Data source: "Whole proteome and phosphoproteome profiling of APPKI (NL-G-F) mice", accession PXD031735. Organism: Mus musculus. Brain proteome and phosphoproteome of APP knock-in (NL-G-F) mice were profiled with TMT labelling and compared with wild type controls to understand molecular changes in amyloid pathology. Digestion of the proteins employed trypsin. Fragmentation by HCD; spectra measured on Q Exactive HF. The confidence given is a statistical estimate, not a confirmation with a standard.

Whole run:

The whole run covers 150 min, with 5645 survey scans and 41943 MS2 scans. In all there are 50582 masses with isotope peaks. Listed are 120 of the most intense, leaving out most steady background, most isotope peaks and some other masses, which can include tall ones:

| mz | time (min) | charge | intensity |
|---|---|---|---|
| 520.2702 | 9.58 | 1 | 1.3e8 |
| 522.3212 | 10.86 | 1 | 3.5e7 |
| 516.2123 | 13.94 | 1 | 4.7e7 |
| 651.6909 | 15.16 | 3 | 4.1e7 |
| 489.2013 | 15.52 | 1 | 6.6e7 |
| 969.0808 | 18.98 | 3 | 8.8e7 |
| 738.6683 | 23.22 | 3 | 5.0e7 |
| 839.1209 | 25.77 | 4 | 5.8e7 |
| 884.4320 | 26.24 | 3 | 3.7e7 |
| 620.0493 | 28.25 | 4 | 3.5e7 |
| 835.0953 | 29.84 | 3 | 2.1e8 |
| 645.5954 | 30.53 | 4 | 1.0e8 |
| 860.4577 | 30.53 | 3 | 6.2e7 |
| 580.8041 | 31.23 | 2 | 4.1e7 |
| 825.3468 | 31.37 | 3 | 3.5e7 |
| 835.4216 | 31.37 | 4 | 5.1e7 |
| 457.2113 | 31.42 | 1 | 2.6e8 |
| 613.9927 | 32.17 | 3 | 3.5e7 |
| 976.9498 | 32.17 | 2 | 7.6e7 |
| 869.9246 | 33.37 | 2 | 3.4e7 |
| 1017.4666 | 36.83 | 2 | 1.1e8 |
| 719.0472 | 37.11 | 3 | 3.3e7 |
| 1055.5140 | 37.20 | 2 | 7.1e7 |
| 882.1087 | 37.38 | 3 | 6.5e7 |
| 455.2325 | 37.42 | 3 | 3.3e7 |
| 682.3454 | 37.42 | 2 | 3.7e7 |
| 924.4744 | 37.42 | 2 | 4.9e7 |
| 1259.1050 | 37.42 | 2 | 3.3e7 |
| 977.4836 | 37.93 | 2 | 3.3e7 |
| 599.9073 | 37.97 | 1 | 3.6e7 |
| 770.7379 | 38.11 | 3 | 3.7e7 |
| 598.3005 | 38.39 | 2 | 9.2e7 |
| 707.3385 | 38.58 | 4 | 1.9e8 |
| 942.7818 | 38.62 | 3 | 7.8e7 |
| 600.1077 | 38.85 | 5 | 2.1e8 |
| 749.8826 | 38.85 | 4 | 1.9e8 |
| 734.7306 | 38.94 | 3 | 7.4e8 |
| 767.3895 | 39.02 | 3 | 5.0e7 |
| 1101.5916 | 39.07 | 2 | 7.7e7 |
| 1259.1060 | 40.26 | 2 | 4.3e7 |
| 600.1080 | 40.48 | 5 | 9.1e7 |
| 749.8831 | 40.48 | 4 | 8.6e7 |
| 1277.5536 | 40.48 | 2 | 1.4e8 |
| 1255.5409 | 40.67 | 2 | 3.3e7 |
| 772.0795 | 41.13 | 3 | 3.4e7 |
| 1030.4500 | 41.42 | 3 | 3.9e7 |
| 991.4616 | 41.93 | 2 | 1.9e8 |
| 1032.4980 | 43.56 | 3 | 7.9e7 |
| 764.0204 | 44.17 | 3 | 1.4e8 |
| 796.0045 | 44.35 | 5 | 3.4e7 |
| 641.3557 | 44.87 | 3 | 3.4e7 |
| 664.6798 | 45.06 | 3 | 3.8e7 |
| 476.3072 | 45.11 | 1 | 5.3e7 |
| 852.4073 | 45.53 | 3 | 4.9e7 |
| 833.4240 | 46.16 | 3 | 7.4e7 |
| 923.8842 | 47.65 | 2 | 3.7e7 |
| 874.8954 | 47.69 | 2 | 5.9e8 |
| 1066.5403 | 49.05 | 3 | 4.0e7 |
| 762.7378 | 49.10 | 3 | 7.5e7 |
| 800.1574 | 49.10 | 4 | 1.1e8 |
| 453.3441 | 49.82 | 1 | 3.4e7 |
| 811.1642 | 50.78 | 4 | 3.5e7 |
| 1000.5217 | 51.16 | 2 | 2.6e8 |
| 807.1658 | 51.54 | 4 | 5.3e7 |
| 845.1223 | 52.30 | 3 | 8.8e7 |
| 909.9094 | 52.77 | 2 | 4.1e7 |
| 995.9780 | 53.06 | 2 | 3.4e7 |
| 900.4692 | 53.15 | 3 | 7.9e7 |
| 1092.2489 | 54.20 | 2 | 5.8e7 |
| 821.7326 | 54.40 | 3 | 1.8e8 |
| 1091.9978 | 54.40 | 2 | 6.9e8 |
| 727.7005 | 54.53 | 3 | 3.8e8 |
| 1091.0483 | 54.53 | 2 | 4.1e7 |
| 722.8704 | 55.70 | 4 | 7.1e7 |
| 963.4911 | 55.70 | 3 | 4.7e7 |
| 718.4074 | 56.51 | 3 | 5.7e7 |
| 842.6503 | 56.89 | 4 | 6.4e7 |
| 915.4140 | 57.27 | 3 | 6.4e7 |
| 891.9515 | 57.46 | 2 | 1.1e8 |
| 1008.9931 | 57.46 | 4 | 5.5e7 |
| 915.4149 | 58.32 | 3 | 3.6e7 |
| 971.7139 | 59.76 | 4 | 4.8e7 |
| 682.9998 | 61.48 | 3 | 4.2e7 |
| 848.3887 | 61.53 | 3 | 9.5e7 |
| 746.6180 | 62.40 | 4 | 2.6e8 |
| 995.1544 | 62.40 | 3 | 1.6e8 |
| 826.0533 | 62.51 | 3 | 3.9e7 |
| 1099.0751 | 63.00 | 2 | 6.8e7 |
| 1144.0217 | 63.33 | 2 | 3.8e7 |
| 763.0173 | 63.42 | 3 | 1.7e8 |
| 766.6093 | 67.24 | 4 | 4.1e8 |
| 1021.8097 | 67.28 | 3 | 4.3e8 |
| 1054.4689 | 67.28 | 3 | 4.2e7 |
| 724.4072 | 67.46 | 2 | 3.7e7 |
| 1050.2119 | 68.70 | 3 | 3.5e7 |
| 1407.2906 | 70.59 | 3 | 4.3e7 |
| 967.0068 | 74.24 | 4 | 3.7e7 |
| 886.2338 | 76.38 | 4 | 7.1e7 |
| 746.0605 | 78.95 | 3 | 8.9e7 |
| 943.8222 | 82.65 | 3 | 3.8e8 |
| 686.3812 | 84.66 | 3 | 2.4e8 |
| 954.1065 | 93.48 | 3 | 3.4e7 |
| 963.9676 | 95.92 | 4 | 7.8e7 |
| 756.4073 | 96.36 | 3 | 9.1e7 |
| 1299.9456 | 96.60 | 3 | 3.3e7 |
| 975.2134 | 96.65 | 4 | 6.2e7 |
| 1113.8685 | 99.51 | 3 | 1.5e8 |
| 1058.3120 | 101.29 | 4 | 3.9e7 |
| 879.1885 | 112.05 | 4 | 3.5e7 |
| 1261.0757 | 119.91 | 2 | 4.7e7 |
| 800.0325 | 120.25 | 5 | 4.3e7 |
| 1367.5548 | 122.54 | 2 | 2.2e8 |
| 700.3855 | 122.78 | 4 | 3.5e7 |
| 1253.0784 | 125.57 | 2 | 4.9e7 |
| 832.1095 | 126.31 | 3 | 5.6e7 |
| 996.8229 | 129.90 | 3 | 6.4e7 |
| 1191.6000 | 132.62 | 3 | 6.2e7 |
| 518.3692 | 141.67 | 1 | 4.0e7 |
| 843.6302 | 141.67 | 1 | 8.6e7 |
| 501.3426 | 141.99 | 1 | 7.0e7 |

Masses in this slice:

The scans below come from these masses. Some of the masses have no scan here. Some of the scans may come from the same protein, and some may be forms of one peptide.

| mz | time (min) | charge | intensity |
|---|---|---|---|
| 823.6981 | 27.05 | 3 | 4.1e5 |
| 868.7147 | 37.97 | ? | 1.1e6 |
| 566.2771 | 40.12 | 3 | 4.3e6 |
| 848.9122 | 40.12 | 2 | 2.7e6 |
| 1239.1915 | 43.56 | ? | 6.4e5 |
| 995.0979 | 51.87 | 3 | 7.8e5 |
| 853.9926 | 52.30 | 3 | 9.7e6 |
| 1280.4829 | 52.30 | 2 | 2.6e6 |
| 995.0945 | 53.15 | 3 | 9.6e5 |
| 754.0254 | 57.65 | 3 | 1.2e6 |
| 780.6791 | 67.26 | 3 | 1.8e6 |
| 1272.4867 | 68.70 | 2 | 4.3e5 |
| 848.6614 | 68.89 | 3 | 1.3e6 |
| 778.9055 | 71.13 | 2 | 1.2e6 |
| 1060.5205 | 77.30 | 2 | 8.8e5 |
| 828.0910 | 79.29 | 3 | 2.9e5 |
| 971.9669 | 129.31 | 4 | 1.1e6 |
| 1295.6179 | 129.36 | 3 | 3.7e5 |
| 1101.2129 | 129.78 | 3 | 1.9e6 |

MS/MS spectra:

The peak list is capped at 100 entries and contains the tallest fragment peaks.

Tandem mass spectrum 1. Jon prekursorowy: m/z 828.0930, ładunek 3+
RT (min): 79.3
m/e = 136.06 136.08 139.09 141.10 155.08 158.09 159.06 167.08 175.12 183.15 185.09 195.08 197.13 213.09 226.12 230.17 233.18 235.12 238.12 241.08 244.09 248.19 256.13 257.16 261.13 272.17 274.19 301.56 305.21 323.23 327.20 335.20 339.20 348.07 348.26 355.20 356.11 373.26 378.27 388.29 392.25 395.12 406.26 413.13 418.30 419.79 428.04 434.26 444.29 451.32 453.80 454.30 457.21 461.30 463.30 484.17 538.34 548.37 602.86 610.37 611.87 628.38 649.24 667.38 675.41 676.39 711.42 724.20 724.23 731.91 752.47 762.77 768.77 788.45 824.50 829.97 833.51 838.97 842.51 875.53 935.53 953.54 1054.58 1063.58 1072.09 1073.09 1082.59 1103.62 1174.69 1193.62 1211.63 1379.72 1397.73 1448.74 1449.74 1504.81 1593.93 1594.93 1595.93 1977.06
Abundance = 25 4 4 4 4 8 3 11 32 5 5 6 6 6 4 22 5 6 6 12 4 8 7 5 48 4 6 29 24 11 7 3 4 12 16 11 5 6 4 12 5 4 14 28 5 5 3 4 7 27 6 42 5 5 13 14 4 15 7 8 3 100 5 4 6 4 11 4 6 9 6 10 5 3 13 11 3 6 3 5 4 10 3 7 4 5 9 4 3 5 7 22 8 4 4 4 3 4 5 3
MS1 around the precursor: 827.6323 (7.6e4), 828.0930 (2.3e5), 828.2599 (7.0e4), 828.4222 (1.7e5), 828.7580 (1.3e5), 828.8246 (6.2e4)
Assignments: 158.09 (y1-NH3); 175.12 (y1); 238.12 (internal PSA-H2O); 256.13 (internal PSA); 257.16 (y2-NH3); 274.19 (y2); 305.21 (tag ion); 355.20 (internal PSAV); 373.26 (y3); 378.27 (a1); 406.26 (b1); 419.79 (b2^2); 444.29 (y4); 454.30 (b3-H3PO4^2); 538.34 (b5-H3PO4^2); 602.86 (b6-H3PO4^2); 610.37 (y6-H2O); 628.38 (y6); 667.38 (b7-H3PO4^2); 711.42 (y7-H3PO4); 731.91 (b8-H3PO4^2); 788.45 (b9-H3PO4^2); 824.50 (y8-H3PO4); 953.54 (y9-H3PO4); 1082.59 (y10-H3PO4); 1211.63 (y11-H3PO4); 1379.72 (y13-H3PO4)
Candidate: (+304.21)-TK(+304.21)S(+79.97)PAEEELT(+79.97)PSAVVR
Chance of being right: 99%
From: Pleckstrin homology domain-containing family A member 6 (Plekha6, Q7TQG1)

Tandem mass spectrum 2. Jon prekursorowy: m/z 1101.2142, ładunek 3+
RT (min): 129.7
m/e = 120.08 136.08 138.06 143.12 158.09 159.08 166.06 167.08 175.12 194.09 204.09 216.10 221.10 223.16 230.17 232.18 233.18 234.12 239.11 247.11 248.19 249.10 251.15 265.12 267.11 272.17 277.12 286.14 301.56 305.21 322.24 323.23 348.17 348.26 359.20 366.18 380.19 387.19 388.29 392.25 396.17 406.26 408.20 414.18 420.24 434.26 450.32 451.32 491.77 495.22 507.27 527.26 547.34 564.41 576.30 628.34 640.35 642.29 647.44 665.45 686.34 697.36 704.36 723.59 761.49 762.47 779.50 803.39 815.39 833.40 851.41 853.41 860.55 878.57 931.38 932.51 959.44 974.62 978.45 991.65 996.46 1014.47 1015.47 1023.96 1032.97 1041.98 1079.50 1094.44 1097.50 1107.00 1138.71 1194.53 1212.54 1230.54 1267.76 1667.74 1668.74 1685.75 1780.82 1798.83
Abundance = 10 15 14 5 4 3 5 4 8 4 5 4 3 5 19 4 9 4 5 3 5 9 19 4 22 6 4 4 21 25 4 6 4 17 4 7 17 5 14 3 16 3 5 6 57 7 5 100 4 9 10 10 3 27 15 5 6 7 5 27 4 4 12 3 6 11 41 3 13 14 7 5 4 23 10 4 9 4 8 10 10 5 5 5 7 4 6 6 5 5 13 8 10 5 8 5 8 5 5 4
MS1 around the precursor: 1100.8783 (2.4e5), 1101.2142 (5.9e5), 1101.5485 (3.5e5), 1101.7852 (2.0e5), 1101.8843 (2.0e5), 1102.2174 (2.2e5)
Assignments: 120.08 (Imm-F); 136.08 (Imm-Y); 159.08 (internal TG); 216.10 (internal NT); 223.16 (internal LH-CO); 239.11 (internal HE-CO); 247.11 (internal YT-H2O); 249.10 (internal HE-H2O); 251.15 (internal LH); 265.12 (internal YT); 267.11 (internal HE); 277.12 (internal EF); 286.14 (internal GID); 305.21 (tag ion); 366.18 (internal DLH); 380.19 (internal LHE); 387.19 (internal TGID); 392.25 (a1); 396.17 (internal HEF-H2O); 414.18 (internal HEF); 420.24 (b1); 451.32 (y1); 495.22 (internal DLHE); 507.27 (b2); 527.26 (internal LHEF); 564.41 (y2); 576.30 (b3-H3PO4); 647.44 (y3-H2O); 665.45 (y3); 704.36 (b4-H3PO4); 761.49 (y4-H2O); 762.47 (y4-NH3); 779.50 (y4); 833.40 (b5-H3PO4); 860.55 (y5-H2O); 878.57 (y5); 931.38 (b5); 974.62 (y6-NH3); 991.65 (y6); 996.46 (b6-H3PO4); 1032.97 (b16-H3PO4^2); 1094.44 (b6); 1097.50 (b7-H3PO4); 1138.71 (y7); 1212.54 (b8-H3PO4); 1267.76 (y8); 1685.75 (b13-H3PO4); 1798.83 (b14-H3PO4)
Candidate: (+304.21)-DSS(+79.97)QEYTDSTGIDLHEFLVNTLK(+304.21) via the M+1 peak
Chance of being right: 95%
From: R3H domain-containing protein 2 (R3hdm2, Q80TM6)

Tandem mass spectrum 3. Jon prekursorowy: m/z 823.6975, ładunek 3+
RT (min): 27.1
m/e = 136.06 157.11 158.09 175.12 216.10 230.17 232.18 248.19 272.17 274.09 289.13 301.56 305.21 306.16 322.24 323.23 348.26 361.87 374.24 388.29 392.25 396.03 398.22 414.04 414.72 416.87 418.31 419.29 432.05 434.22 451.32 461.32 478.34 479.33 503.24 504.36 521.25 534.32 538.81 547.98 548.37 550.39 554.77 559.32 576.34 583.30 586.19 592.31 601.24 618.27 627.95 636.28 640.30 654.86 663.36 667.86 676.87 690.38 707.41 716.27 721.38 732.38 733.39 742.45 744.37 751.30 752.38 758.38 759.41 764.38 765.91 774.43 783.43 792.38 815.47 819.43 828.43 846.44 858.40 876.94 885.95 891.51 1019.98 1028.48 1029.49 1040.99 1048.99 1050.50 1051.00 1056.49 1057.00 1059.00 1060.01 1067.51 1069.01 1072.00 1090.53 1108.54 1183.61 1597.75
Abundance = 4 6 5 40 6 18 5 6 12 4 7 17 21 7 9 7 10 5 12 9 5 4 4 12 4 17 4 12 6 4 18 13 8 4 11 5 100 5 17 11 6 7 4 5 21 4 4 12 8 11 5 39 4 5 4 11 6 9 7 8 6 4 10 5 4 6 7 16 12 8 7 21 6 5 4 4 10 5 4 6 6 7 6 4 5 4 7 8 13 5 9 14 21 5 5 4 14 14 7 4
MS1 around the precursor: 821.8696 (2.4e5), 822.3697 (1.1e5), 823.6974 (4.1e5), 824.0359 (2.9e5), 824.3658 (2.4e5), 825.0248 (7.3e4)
Assignments: 157.11 (y1-H2O); 158.09 (y1-NH3); 175.12 (y1); 289.13 (y2-NH3); 305.21 (tag ion); 306.16 (y2); 434.22 (y3); 461.32 (b1); 503.24 (y4-H2O); 521.25 (y4); 559.32 (b2-NH3); 576.34 (b2); 583.30 (y7-H2O^2); 592.31 (y7^2); 618.27 (y5-H2O); 636.28 (y5); 663.36 (internal DK(+304.21)D); 690.38 (b3); 751.30 (y6); 759.41 (b4-H3PO4); 1183.61 (y7)
Candidate: (+304.21)-RDNS(+79.97)S(+79.97)FDK(+304.21)DDSQMR
Chance of being right: 60%
Alternative assignments: (+304.21)-RDNS(+79.97)SFDK(+304.21)DDS(+79.97)QMR [20%]; (+304.21)-RDNSS(+79.97)FDK(+304.21)DDS(+79.97)QMR [15%]
Same sequence; the site is what is uncertain.
From: a variant or close relative of R3H domain-containing protein 2 (R3hdm2, Q80TM6)

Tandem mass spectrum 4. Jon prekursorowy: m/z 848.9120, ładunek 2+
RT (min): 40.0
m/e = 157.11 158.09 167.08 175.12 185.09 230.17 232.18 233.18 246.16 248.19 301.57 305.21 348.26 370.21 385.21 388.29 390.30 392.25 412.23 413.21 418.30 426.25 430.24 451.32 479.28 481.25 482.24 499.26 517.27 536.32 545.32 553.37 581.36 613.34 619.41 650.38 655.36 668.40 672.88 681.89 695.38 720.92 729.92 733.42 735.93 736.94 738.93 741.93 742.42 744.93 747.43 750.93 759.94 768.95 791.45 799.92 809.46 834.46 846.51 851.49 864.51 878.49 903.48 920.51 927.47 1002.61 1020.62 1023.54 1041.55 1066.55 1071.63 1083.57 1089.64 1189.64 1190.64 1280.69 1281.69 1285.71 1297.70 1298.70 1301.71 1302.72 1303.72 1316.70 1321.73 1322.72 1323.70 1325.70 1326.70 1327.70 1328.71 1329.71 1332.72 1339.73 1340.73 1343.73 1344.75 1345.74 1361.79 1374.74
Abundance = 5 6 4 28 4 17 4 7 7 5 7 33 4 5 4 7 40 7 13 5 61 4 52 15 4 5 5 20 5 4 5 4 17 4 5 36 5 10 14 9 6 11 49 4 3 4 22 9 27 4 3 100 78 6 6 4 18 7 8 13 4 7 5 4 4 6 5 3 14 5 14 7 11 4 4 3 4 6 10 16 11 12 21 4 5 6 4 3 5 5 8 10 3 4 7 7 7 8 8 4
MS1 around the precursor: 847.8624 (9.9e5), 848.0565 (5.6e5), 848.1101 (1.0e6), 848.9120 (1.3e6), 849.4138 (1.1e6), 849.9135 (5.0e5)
Assignments: 157.11 (y1-H2O); 158.09 (y1-NH3); 175.12 (y1); 246.16 (y2); 305.21 (tag ion); 390.30 (a1); 412.23 (y4-H2O); 413.21 (y4-NH3); 418.30 (b1); 426.25 (y8-H3PO4^2); 430.24 (y4); 499.26 (y5-H3PO4); 553.37 (a2); 581.36 (b2); 650.38 (b3-H3PO4); 655.36 (y6-H3PO4); 747.43 (b4-H3PO4); 799.92 (parent-H3PO4^2); 846.51 (b5-H3PO4); 851.49 (y8-H3PO4); 1002.61 (b6-H3PO4)
Candidate: (+304.21)-IYS(+79.97)PVRS(+79.97)PSAR
Chance of being right: 99%
From: Pleckstrin homology domain-containing family A member 6 (Plekha6, Q7TQG1)

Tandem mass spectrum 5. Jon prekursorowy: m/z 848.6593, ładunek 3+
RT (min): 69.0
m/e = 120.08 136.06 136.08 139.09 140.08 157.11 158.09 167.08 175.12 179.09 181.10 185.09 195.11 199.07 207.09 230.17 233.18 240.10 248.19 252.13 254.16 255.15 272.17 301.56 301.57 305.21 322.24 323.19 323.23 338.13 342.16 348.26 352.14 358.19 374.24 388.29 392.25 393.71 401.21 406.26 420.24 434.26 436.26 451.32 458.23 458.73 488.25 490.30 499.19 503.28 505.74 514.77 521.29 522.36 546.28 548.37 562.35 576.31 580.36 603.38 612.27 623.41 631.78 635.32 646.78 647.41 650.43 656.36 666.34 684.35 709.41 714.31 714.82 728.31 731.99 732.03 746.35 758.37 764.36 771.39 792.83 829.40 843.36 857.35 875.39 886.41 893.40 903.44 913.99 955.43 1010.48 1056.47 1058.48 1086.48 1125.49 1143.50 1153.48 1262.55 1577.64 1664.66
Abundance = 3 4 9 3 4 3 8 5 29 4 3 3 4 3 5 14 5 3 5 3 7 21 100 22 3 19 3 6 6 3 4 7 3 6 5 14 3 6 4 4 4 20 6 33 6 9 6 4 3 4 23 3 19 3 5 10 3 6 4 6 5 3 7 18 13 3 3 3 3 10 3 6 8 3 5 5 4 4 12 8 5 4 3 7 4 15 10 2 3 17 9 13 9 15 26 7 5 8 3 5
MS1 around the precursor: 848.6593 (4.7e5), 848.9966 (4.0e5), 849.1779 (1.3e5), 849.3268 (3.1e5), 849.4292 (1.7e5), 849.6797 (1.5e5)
Assignments: 120.08 (Imm-F); 136.08 (Imm-Y); 157.11 (y1-H2O); 158.09 (y1-NH3); 175.12 (y1); 254.16 (y2-H2O); 255.15 (y2-NH3); 272.17 (y2); 305.21 (tag ion); 401.21 (y3); 406.26 (a1); 434.26 (b1); 488.25 (y4); 503.28 (b2-H2O); 521.29 (b2); 612.27 (b8-H3PO4^2); 631.78 (y10-H3PO4^2); 635.32 (y5); 656.36 (a3); 666.34 (b3-H2O); 684.35 (b3); 746.35 (y6-H2O); 764.36 (y6); 771.39 (b4); 875.39 (y7-H2O); 886.41 (b5); 893.40 (y7); 955.43 (b6-H3PO4); 1056.47 (y8); 1086.48 (b7-H3PO4); 1125.49 (y9-H3PO4); 1262.55 (y10-H3PO4)
Candidate: (+304.21)-ESYSDS(+79.97)MHS(+79.97)YEEFSEPR
Chance of being right: 99%
From: Protein unc-13 homolog A (Unc13a, Q4KUS2)

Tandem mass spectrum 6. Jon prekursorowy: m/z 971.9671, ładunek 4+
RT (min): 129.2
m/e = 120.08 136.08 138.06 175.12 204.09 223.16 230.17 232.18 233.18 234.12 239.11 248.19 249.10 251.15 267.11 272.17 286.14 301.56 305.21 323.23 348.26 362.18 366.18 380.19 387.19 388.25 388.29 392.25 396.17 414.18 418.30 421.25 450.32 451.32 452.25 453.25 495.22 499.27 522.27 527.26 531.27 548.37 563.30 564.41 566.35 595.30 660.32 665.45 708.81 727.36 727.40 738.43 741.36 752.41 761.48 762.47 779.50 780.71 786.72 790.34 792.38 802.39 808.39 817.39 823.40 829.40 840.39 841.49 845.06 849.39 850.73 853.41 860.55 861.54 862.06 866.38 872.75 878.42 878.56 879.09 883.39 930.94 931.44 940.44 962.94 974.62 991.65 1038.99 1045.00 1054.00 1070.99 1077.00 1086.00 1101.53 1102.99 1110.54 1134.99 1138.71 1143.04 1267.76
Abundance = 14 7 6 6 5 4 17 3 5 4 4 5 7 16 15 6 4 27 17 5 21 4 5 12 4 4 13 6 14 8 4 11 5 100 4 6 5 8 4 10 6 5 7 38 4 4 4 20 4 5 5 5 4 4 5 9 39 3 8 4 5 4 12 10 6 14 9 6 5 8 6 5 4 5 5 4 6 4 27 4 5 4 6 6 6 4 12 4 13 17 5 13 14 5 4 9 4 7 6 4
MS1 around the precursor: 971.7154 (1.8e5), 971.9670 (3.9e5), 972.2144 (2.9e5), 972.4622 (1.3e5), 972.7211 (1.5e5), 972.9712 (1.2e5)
Assignments: 120.08 (Imm-F); 136.08 (Imm-Y); 286.14 (internal GID); 305.21 (tag ion); 362.18 (internal LHE-H2O); 366.18 (internal DLH); 380.19 (internal LHE); 387.19 (internal TGID); 396.17 (internal HEF-H2O); 414.18 (internal HEF); 451.32 (y1); 452.25 (b1); 453.25 (b5-H3PO4^2); 495.22 (internal DLHE); 527.26 (internal LHEF); 564.41 (y2); 665.45 (y3); 708.81 (b9-H3PO4^2); 761.48 (y4-H2O); 762.47 (y4-NH3); 779.50 (y4); 790.34 (b10-H3PO4^2); 860.55 (y5-H2O); 861.54 (y5-NH3); 878.56 (y5); 974.62 (y6-NH3); 991.65 (y6); 1134.99 (b17-H3PO4^2); 1138.71 (y7); 1267.76 (y8)
Candidate: (+304.21)-M(+15.99)LS(+79.97)RDSS(+79.97)QEYTDSTGIDLHEFLVNTLK(+304.21) via the M+1 peak
Chance of being right: 45%
Alternative assignments: (+304.21)-M(+15.99)LS(+79.97)RDS(+79.97)SQEYTDSTGIDLHEFLVNTLK(+304.21) via the M+1 peak [40%]
Same sequence; the site is what is uncertain.
From: R3H domain-containing protein 2 (R3hdm2, Q80TM6), if the peptide is right

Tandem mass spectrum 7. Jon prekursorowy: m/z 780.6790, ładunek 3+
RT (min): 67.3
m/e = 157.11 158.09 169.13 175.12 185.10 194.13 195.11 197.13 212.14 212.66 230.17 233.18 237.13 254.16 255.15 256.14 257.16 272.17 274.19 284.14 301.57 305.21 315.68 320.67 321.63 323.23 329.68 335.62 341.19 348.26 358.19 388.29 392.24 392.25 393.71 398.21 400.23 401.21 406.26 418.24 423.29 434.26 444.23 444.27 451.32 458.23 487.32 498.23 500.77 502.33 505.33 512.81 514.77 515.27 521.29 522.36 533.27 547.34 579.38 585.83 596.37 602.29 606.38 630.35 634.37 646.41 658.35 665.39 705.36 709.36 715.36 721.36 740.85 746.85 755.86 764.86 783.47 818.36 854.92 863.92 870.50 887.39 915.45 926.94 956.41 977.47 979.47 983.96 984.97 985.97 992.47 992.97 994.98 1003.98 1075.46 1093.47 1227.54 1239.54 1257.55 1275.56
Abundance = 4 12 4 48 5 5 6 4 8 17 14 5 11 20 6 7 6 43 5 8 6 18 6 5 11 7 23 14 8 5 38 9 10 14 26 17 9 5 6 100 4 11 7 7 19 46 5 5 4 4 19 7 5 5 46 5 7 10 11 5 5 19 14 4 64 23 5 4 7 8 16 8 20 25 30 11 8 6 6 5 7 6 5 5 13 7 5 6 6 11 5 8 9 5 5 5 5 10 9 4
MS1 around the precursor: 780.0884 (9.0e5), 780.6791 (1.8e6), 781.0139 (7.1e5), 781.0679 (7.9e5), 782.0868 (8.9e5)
Assignments: 157.11 (y1-H2O); 158.09 (y1-NH3); 175.12 (y1); 257.16 (y2-NH3); 274.19 (y2); 305.21 (tag ion); 392.25 (b1); 400.23 (y4-H2O); 401.21 (y4-NH3); 418.24 (y4); 444.27 (b5^2); 487.32 (b2-H2O); 505.33 (b2); 533.27 (y5); 585.83 (b7^2); 602.29 (y6-H3PO4); 606.38 (a3); 634.37 (b3); 818.36 (y8-H3PO4); 870.50 (b5-NH3)
Candidate: (+304.21)-SLEPRPWSS(+79.97)TDS(+79.97)DGSVR
Chance of being right: 55%
Alternative assignments: (+304.21)-SLEPRPWS(+79.97)STDS(+79.97)DGSVR [35%]; (+304.21)-SLEPRPWSS(+79.97)T(+79.97)DSDGSVR [5%]
Same sequence; the site is what is uncertain.
From: R3H domain-containing protein 2 (R3hdm2, Q80TM6)

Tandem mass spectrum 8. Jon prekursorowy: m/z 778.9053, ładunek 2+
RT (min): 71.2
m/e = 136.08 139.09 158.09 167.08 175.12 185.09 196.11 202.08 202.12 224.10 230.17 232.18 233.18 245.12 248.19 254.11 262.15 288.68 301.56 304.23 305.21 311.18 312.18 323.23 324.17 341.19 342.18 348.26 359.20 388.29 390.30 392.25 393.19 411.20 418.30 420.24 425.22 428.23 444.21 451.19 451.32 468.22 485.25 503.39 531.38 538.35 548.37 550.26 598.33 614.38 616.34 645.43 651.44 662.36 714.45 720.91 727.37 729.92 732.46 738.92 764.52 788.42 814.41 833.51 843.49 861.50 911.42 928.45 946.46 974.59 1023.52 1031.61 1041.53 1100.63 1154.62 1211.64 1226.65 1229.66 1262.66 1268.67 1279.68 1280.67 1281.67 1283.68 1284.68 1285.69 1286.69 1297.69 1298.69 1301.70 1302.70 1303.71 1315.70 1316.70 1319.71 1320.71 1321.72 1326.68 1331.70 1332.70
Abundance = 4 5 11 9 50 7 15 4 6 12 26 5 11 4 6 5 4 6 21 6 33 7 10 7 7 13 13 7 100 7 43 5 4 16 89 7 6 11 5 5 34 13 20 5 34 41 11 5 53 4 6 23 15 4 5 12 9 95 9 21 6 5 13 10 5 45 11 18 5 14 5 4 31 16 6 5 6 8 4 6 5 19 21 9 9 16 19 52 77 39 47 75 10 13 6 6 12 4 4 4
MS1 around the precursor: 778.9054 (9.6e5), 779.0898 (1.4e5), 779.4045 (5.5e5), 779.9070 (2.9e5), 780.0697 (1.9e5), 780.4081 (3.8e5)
Assignments: 158.09 (y1-NH3); 167.08 (internal PS-H2O); 175.12 (y1); 185.09 (internal PS); 202.08 (internal NS); 245.12 (y2-NH3); 262.15 (y2); 305.21 (tag ion); 341.19 (y3-H2O); 342.18 (y3-NH3); 359.20 (y3); 390.30 (a1); 418.30 (b1); 428.23 (y4-H3PO4); 444.21 (internal INSE); 485.25 (y5-H3PO4); 503.39 (a2); 531.38 (b2); 598.33 (y6-H3PO4); 645.43 (b3); 714.45 (b4-H2O); 727.37 (y7-H3PO4); 729.92 (parent-H3PO4^2); 732.46 (b4); 814.41 (y8-H3PO4); 833.51 (a5); 843.49 (b5-H2O); 861.50 (b5); 928.45 (y9-H3PO4); 974.59 (b6); 1031.61 (b7); 1041.53 (y10-H3PO4); 1100.63 (b8-H3PO4)
Candidate: (+304.21)-LINSELGS(+79.97)PSR
Chance of being right: 99%
From: Heparan-alpha-glucosaminide N-acetyltransferase (Hgsnat, Q3UDW8)

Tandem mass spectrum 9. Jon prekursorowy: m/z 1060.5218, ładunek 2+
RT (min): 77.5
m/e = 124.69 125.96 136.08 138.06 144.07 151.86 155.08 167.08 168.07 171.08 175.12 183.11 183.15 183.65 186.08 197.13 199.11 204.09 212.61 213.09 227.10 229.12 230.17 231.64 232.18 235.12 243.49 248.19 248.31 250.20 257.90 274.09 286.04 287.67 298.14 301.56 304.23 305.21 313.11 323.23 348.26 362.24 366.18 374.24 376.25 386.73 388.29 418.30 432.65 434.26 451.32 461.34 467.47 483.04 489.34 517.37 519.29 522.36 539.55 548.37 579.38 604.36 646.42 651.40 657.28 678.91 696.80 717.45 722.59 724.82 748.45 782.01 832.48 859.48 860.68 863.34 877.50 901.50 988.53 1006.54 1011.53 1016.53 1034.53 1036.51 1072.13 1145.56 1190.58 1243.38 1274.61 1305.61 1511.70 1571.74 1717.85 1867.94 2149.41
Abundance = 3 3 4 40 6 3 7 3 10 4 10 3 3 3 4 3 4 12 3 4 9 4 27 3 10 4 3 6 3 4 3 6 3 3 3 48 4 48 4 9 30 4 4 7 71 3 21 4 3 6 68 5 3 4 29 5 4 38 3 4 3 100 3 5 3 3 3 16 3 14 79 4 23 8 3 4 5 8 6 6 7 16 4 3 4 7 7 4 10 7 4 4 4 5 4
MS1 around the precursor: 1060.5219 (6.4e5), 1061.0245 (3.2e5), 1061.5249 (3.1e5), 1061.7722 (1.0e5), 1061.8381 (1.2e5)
Assignments: 199.11 (internal EP-CO); 227.10 (internal EP); 229.12 (internal LD); 298.14 (internal PEA); 305.21 (tag ion); 348.26 (a1); 376.25 (b1); 451.32 (y1); 461.34 (a2); 489.34 (b2); 522.36 (y2); 604.36 (b3); 651.40 (y3); 717.45 (b4); 748.45 (y4); 832.48 (b5); 859.48 (y5-H2O); 877.50 (y5); 901.50 (b6-H3PO4); 988.53 (y6-H2O); 1006.54 (y6); 1011.53 (parent-H3PO4^2); 1016.53 (b7-H3PO4); 1145.56 (b8-H3PO4); 1190.58 (y8-H3PO4); 1274.61 (b9-H3PO4); 1305.61 (y9-H3PO4); 1571.74 (b12-H3PO4)
Candidate: (+304.21)-ALDIDS(+79.97)DEEPEAK(+304.21)
Chance of being right: 99%
From: Rho guanine nucleotide exchange factor 26 (Arhgef26, D3YYY8)

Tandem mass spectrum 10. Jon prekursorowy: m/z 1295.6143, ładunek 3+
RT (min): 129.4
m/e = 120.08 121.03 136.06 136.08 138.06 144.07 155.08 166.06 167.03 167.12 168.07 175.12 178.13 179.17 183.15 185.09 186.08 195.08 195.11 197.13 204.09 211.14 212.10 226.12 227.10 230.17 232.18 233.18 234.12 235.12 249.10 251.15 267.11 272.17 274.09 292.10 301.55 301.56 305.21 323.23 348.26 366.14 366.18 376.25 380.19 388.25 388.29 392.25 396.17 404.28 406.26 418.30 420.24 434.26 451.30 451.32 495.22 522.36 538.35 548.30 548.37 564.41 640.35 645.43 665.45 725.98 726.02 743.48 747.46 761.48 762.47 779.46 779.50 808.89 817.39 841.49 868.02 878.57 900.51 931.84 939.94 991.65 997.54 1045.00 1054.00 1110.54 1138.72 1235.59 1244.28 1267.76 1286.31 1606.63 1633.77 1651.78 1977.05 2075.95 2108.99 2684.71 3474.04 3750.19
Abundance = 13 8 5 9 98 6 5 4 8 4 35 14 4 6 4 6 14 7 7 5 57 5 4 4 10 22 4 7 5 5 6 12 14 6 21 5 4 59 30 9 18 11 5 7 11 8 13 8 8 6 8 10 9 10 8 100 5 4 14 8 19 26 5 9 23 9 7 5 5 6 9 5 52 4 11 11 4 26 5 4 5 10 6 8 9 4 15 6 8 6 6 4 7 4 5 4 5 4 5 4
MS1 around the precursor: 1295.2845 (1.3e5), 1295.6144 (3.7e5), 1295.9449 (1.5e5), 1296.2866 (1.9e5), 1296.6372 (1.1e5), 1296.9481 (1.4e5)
Assignments: 120.08 (Imm-F); 136.08 (Imm-Y); 305.21 (tag ion); 366.18 (internal DLH); 380.19 (internal LHE); 451.32 (y1); 495.22 (internal DLHE); 564.41 (y2); 665.45 (y3); 761.48 (y4-H2O); 762.47 (y4-NH3); 779.50 (y4); 878.57 (y5); 991.65 (y6); 1138.72 (y7); 1267.76 (y8)
Candidate: (+304.21)-M(+15.99)LS(+79.97)RDSSQEY(+79.97)TDSTGIDLHEFLVNTLK(+304.21) via the M+1 peak
Chance of being right: 10%
Alternative assignments: (+304.21)-M(+15.99)LSRDSSQEY(+79.97)TDS(+79.97)TGIDLHEFLVNTLK(+304.21) via the M+1 peak [5%]; (+304.21)-M(+15.99)LSRDS(+79.97)SQEY(+79.97)TDSTGIDLHEFLVNTLK(+304.21) via the M+1 peak [5%]; (+304.21)-M(+15.99)LSRDSS(+79.97)QEY(+79.97)TDSTGIDLHEFLVNTLK(+304.21) via the M+1 peak [5%]
Same sequence; the site is what is uncertain.
From: R3H domain-containing protein 2 (R3hdm2, Q80TM6), if the peptide is right

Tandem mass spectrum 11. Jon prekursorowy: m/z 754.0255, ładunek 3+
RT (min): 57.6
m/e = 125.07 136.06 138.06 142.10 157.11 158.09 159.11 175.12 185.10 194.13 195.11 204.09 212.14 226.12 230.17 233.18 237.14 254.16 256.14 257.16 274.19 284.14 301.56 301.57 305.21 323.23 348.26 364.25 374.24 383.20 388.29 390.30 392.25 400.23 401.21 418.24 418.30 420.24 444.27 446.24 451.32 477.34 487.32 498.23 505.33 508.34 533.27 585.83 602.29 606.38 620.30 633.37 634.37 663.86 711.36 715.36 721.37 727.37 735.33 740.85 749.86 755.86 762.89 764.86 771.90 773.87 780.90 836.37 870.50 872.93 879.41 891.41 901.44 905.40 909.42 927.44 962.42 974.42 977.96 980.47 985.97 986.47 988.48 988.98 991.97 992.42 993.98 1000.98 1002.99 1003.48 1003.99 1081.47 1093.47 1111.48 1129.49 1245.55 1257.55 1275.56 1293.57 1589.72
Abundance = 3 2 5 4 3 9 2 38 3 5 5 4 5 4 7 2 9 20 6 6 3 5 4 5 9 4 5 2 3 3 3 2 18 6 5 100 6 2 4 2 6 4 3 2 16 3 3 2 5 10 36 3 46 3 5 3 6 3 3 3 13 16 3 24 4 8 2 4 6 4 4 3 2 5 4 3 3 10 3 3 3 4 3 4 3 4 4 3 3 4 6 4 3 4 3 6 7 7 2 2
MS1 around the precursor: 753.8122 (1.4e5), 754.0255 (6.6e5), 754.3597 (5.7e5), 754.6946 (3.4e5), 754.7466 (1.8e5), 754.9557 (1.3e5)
Assignments: 157.11 (y1-H2O); 158.09 (y1-NH3); 175.12 (y1); 254.16 (internal PR); 256.14 (internal PW-CO); 257.16 (y2-NH3); 274.19 (y2); 284.14 (internal PW); 305.21 (tag ion); 364.25 (a1); 383.20 (internal EPR); 392.25 (b1); 400.23 (y4-H2O); 401.21 (y4-NH3); 418.24 (y4); 444.27 (b5^2); 477.34 (a2); 487.32 (b2-H2O); 505.33 (b2); 533.27 (y5); 585.83 (b7^2); 602.29 (y6-H2O); 606.38 (a3); 620.30 (y6); 634.37 (b3); 663.86 (b9-H3PO4^2); 721.37 (parent-H3PO4^3); 735.33 (y7); 764.86 (y14-H3PO4^2); 771.90 (b11-H3PO4^2); 836.37 (y8); 870.50 (b5-NH3); 872.93 (b13-H3PO4^2); 901.44 (b14-H3PO4^2); 905.40 (y9-H3PO4); 992.42 (y10-H3PO4); 1275.56 (y12-H3PO4)
Candidate: (+304.21)-SLEPRPWSS(+79.97)TDSDGSVR
Chance of being right: 80%
Alternative assignments: (+304.21)-SLEPRPWS(+79.97)STDSDGSVR [20%]
Same sequence; the site is what is uncertain.
From: R3H domain-containing protein 2 (R3hdm2, Q80TM6)

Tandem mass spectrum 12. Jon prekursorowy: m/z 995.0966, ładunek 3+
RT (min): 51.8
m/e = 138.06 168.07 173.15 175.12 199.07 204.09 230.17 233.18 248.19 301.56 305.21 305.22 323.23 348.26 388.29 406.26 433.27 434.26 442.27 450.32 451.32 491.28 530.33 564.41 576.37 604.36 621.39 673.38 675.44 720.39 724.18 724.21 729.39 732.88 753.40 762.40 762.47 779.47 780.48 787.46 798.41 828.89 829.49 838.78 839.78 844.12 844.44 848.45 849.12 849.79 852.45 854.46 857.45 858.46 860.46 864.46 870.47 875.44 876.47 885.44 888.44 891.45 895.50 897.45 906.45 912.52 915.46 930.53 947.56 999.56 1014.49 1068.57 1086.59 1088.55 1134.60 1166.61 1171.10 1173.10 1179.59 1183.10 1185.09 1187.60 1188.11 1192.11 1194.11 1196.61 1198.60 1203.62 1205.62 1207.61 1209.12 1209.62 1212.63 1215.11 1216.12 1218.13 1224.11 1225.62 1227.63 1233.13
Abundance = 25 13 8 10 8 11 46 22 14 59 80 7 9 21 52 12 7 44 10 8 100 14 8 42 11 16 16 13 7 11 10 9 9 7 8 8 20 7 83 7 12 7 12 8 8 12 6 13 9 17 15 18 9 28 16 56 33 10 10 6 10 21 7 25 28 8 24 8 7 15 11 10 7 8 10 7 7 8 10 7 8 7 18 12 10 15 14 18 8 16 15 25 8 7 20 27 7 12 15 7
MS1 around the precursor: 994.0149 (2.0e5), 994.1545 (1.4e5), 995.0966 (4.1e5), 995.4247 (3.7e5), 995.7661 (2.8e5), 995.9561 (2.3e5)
Assignments: 305.21 (tag ion); 406.26 (a1); 434.26 (b1); 451.32 (y1); 491.28 (b2); 564.41 (y2); 576.37 (a3); 604.36 (b3); 673.38 (b4-H3PO4); 675.44 (y3-H2O); 762.40 (y11-H3PO4^2); 762.47 (y4-H2O); 780.48 (y4); 829.49 (b5-H3PO4); 895.50 (y5); 930.53 (b6-H3PO4)
Candidate: (+304.21)-EGLS(+79.97)RTS(+79.97)S(+79.97)S(+79.97)RQSSTDSELK(+304.21)
Chance of being right: 5%
Alternative assignments: (+304.21)-EGLSRT(+79.97)S(+79.97)S(+79.97)S(+79.97)RQSSTDSELK(+304.21) [5%]; (+304.21)-EGLS(+79.97)RTS(+79.97)S(+79.97)SRQSS(+79.97)TDSELK(+304.21) [5%]; (+304.21)-EGLS(+79.97)RTS(+79.97)S(+79.97)SRQS(+79.97)STDSELK(+304.21) [5%]
Same sequence; the site is what is uncertain.
From: R3H domain-containing protein 2 (R3hdm2, Q80TM6), if the peptide is right

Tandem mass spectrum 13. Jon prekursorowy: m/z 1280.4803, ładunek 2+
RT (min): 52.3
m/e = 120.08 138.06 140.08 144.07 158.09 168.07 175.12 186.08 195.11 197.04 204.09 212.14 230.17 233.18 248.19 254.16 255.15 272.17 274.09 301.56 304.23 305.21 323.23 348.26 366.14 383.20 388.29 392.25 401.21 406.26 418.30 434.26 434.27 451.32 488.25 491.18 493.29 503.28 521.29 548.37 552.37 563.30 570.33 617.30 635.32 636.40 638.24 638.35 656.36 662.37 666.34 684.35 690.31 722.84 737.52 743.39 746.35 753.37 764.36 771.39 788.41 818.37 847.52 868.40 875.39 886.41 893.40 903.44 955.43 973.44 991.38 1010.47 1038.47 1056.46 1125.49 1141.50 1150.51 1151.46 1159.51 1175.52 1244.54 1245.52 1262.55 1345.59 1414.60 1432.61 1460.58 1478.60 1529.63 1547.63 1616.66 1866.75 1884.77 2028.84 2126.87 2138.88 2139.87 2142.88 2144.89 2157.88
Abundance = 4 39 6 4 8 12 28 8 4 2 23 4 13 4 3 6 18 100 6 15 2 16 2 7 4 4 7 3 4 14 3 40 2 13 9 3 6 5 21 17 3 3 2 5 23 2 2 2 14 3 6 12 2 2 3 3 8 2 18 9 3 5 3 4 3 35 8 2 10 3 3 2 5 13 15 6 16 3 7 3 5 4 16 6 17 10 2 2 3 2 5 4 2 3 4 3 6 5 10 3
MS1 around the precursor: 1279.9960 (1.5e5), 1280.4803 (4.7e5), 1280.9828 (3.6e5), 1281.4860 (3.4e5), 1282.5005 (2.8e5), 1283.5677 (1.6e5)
Against scan 5, the neutral mass is about 15.99 Da heavier. Recurring here: scan 5's y1, y2, y3, y4, y5, y6, y7 and y8.
Assignments: 120.08 (Imm-F); 158.09 (y1-NH3); 175.12 (y1); 254.16 (y2-H2O); 255.15 (y2-NH3); 272.17 (y2); 305.21 (tag ion); 383.20 (y3-H2O); 401.21 (y3); 406.26 (a1); 434.26 (b1); 488.25 (y4); 493.29 (a2); 503.28 (b2-H2O); 521.29 (b2); 617.30 (y5-H2O); 635.32 (y5); 656.36 (a3); 666.34 (b3-H2O); 684.35 (b3); 743.39 (a4); 746.35 (y6-H2O); 753.37 (b4-H2O); 764.36 (y6); 771.39 (b4); 868.40 (b5-H2O); 875.39 (y7-H2O); 886.41 (b5); 893.40 (y7); 955.43 (b6-H3PO4); 1056.46 (y8); 1125.49 (y9-H3PO4); 1262.55 (y10-H3PO4)
Candidate: (+304.21)-ESYSDS(+79.97)M(+15.99)HS(+79.97)YEEFSEPR
Chance of being right: 99%
From: Protein unc-13 homolog A (Unc13a, Q4KUS2)

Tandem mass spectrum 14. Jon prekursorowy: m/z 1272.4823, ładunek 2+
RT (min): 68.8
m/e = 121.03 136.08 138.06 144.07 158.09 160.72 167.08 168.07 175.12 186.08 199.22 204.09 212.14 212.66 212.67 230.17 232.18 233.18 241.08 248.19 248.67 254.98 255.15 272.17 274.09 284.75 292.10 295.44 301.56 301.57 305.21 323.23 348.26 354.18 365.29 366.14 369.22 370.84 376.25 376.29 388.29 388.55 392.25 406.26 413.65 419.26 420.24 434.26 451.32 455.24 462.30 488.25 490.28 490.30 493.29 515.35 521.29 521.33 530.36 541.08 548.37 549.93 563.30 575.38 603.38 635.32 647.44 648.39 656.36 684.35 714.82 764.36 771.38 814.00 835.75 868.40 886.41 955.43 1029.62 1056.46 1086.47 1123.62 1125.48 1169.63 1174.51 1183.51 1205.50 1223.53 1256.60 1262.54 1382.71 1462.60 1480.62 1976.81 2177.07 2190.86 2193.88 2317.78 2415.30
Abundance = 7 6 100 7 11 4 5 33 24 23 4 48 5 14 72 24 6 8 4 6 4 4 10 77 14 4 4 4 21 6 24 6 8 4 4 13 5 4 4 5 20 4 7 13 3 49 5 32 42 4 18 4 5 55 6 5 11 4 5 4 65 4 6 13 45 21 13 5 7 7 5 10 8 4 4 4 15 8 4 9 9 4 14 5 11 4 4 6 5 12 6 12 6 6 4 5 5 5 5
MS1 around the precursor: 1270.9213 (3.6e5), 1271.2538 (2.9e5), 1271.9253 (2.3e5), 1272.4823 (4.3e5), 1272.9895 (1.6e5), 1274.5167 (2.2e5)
Same neutral mass as scan 5, at another charge and at about the same time. Recurring here: that scan's b4, b5, y1, y2, y4, y5, y6 and y8.
Assignments: 136.08 (Imm-Y); 158.09 (y1-NH3); 175.12 (y1); 255.15 (y2-NH3); 272.17 (y2); 305.21 (tag ion); 406.26 (a1); 434.26 (b1); 488.25 (y4); 493.29 (a2); 521.29 (b2); 635.32 (y5); 656.36 (a3); 684.35 (b3); 764.36 (y6); 771.38 (b4); 868.40 (b5-H2O); 886.41 (b5); 955.43 (b6-H3PO4); 1056.46 (y8); 1086.47 (b7-H3PO4); 1125.48 (y9-H3PO4); 1223.53 (b8-H3PO4); 1262.54 (y10-H3PO4)
Candidate: (+304.21)-ESYSDS(+79.97)MHS(+79.97)YEEFSEPR
Chance of being right: 98%
From: Protein unc-13 homolog A (Unc13a, Q4KUS2)

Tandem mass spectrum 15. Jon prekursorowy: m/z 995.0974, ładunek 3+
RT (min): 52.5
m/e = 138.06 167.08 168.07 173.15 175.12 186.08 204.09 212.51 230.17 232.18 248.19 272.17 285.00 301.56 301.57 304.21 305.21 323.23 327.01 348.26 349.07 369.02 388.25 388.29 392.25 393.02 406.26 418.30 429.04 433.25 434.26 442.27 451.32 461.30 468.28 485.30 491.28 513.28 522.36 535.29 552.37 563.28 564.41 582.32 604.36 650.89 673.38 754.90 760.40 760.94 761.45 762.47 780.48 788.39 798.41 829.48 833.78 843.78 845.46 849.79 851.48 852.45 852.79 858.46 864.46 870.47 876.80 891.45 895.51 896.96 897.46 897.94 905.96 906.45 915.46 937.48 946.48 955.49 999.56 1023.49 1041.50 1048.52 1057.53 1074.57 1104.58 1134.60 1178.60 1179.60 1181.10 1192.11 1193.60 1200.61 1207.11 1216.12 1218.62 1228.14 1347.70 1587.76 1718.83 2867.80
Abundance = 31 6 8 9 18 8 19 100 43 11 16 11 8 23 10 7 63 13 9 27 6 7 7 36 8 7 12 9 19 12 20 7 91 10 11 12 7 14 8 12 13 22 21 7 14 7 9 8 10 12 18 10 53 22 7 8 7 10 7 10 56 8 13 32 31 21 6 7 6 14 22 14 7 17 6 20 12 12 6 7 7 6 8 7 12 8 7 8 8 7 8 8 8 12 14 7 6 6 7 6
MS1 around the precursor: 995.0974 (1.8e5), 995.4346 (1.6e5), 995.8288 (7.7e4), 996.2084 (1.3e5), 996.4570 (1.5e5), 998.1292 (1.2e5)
Assignments: nothing assigned
Candidate: no confident match

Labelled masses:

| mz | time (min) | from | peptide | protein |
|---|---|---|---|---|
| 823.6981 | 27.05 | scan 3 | (+304.21)-RDNS(+79.97)S(+79.97)FDK(+304.21)DDSQMR (site uncertain) | a variant or close relative of R3hdm2 |
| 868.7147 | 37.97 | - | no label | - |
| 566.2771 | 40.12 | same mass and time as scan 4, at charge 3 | (+304.21)-IYS(+79.97)PVRS(+79.97)PSAR | Plekha6 |
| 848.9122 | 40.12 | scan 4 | (+304.21)-IYS(+79.97)PVRS(+79.97)PSAR | Plekha6 |
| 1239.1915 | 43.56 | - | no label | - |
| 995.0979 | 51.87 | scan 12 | (+304.21)-EGLS(+79.97)RTS(+79.97)S(+79.97)S(+79.97)RQSSTDSELK(+304.21) (only a guess) | R3hdm2, if the peptide is right |
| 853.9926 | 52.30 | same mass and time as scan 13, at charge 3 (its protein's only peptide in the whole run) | (+304.21)-ESYSDS(+79.97)M(+15.99)HS(+79.97)YEEFSEPR | Unc13a (rests on one peptide) |
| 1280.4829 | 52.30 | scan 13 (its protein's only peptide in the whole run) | (+304.21)-ESYSDS(+79.97)M(+15.99)HS(+79.97)YEEFSEPR | Unc13a (rests on one peptide) |
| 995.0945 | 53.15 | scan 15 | no label | - |
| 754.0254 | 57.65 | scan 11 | (+304.21)-SLEPRPWSS(+79.97)TDSDGSVR (site uncertain) | R3hdm2 |
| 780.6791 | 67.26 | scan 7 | (+304.21)-SLEPRPWSS(+79.97)TDS(+79.97)DGSVR (site uncertain) | R3hdm2 |
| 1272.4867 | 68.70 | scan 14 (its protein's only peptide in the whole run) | (+304.21)-ESYSDS(+79.97)MHS(+79.97)YEEFSEPR | Unc13a (rests on one peptide) |
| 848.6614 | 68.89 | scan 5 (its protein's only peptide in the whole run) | (+304.21)-ESYSDS(+79.97)MHS(+79.97)YEEFSEPR | Unc13a (rests on one peptide) |
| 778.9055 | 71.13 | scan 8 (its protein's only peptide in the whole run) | (+304.21)-LINSELGS(+79.97)PSR | Hgsnat (rests on one peptide) |
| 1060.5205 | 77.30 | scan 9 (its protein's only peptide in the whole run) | (+304.21)-ALDIDS(+79.97)DEEPEAK(+304.21) | Arhgef26 (rests on one peptide) |
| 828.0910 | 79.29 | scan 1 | (+304.21)-TK(+304.21)S(+79.97)PAEEELT(+79.97)PSAVVR | Plekha6 |
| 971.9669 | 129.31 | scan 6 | (+304.21)-M(+15.99)LS(+79.97)RDSS(+79.97)QEYTDSTGIDLHEFLVNTLK(+304.21) via the M+1 peak (only a guess) | R3hdm2, if the peptide is right |
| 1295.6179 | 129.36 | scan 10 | (+304.21)-M(+15.99)LS(+79.97)RDSSQEY(+79.97)TDSTGIDLHEFLVNTLK(+304.21) via the M+1 peak (only a guess) | R3hdm2, if the peptide is right |
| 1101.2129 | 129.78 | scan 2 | (+304.21)-DSS(+79.97)QEYTDSTGIDLHEFLVNTLK(+304.21) via the M+1 peak | R3hdm2 |

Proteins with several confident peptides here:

- Scans 1 and 4: 2 peptides of Pleckstrin homology domain-containing family A member 6 (Plekha6, Q7TQG1). These scans cover residues 470-480 and 899-914 of its 1173 residues.
- Scans 2, 3, 7 and 11: 3 peptides of R3H domain-containing protein 2 (R3hdm2, Q80TM6) or of its close relatives. Scans 6, 10 and 12 may belong here too.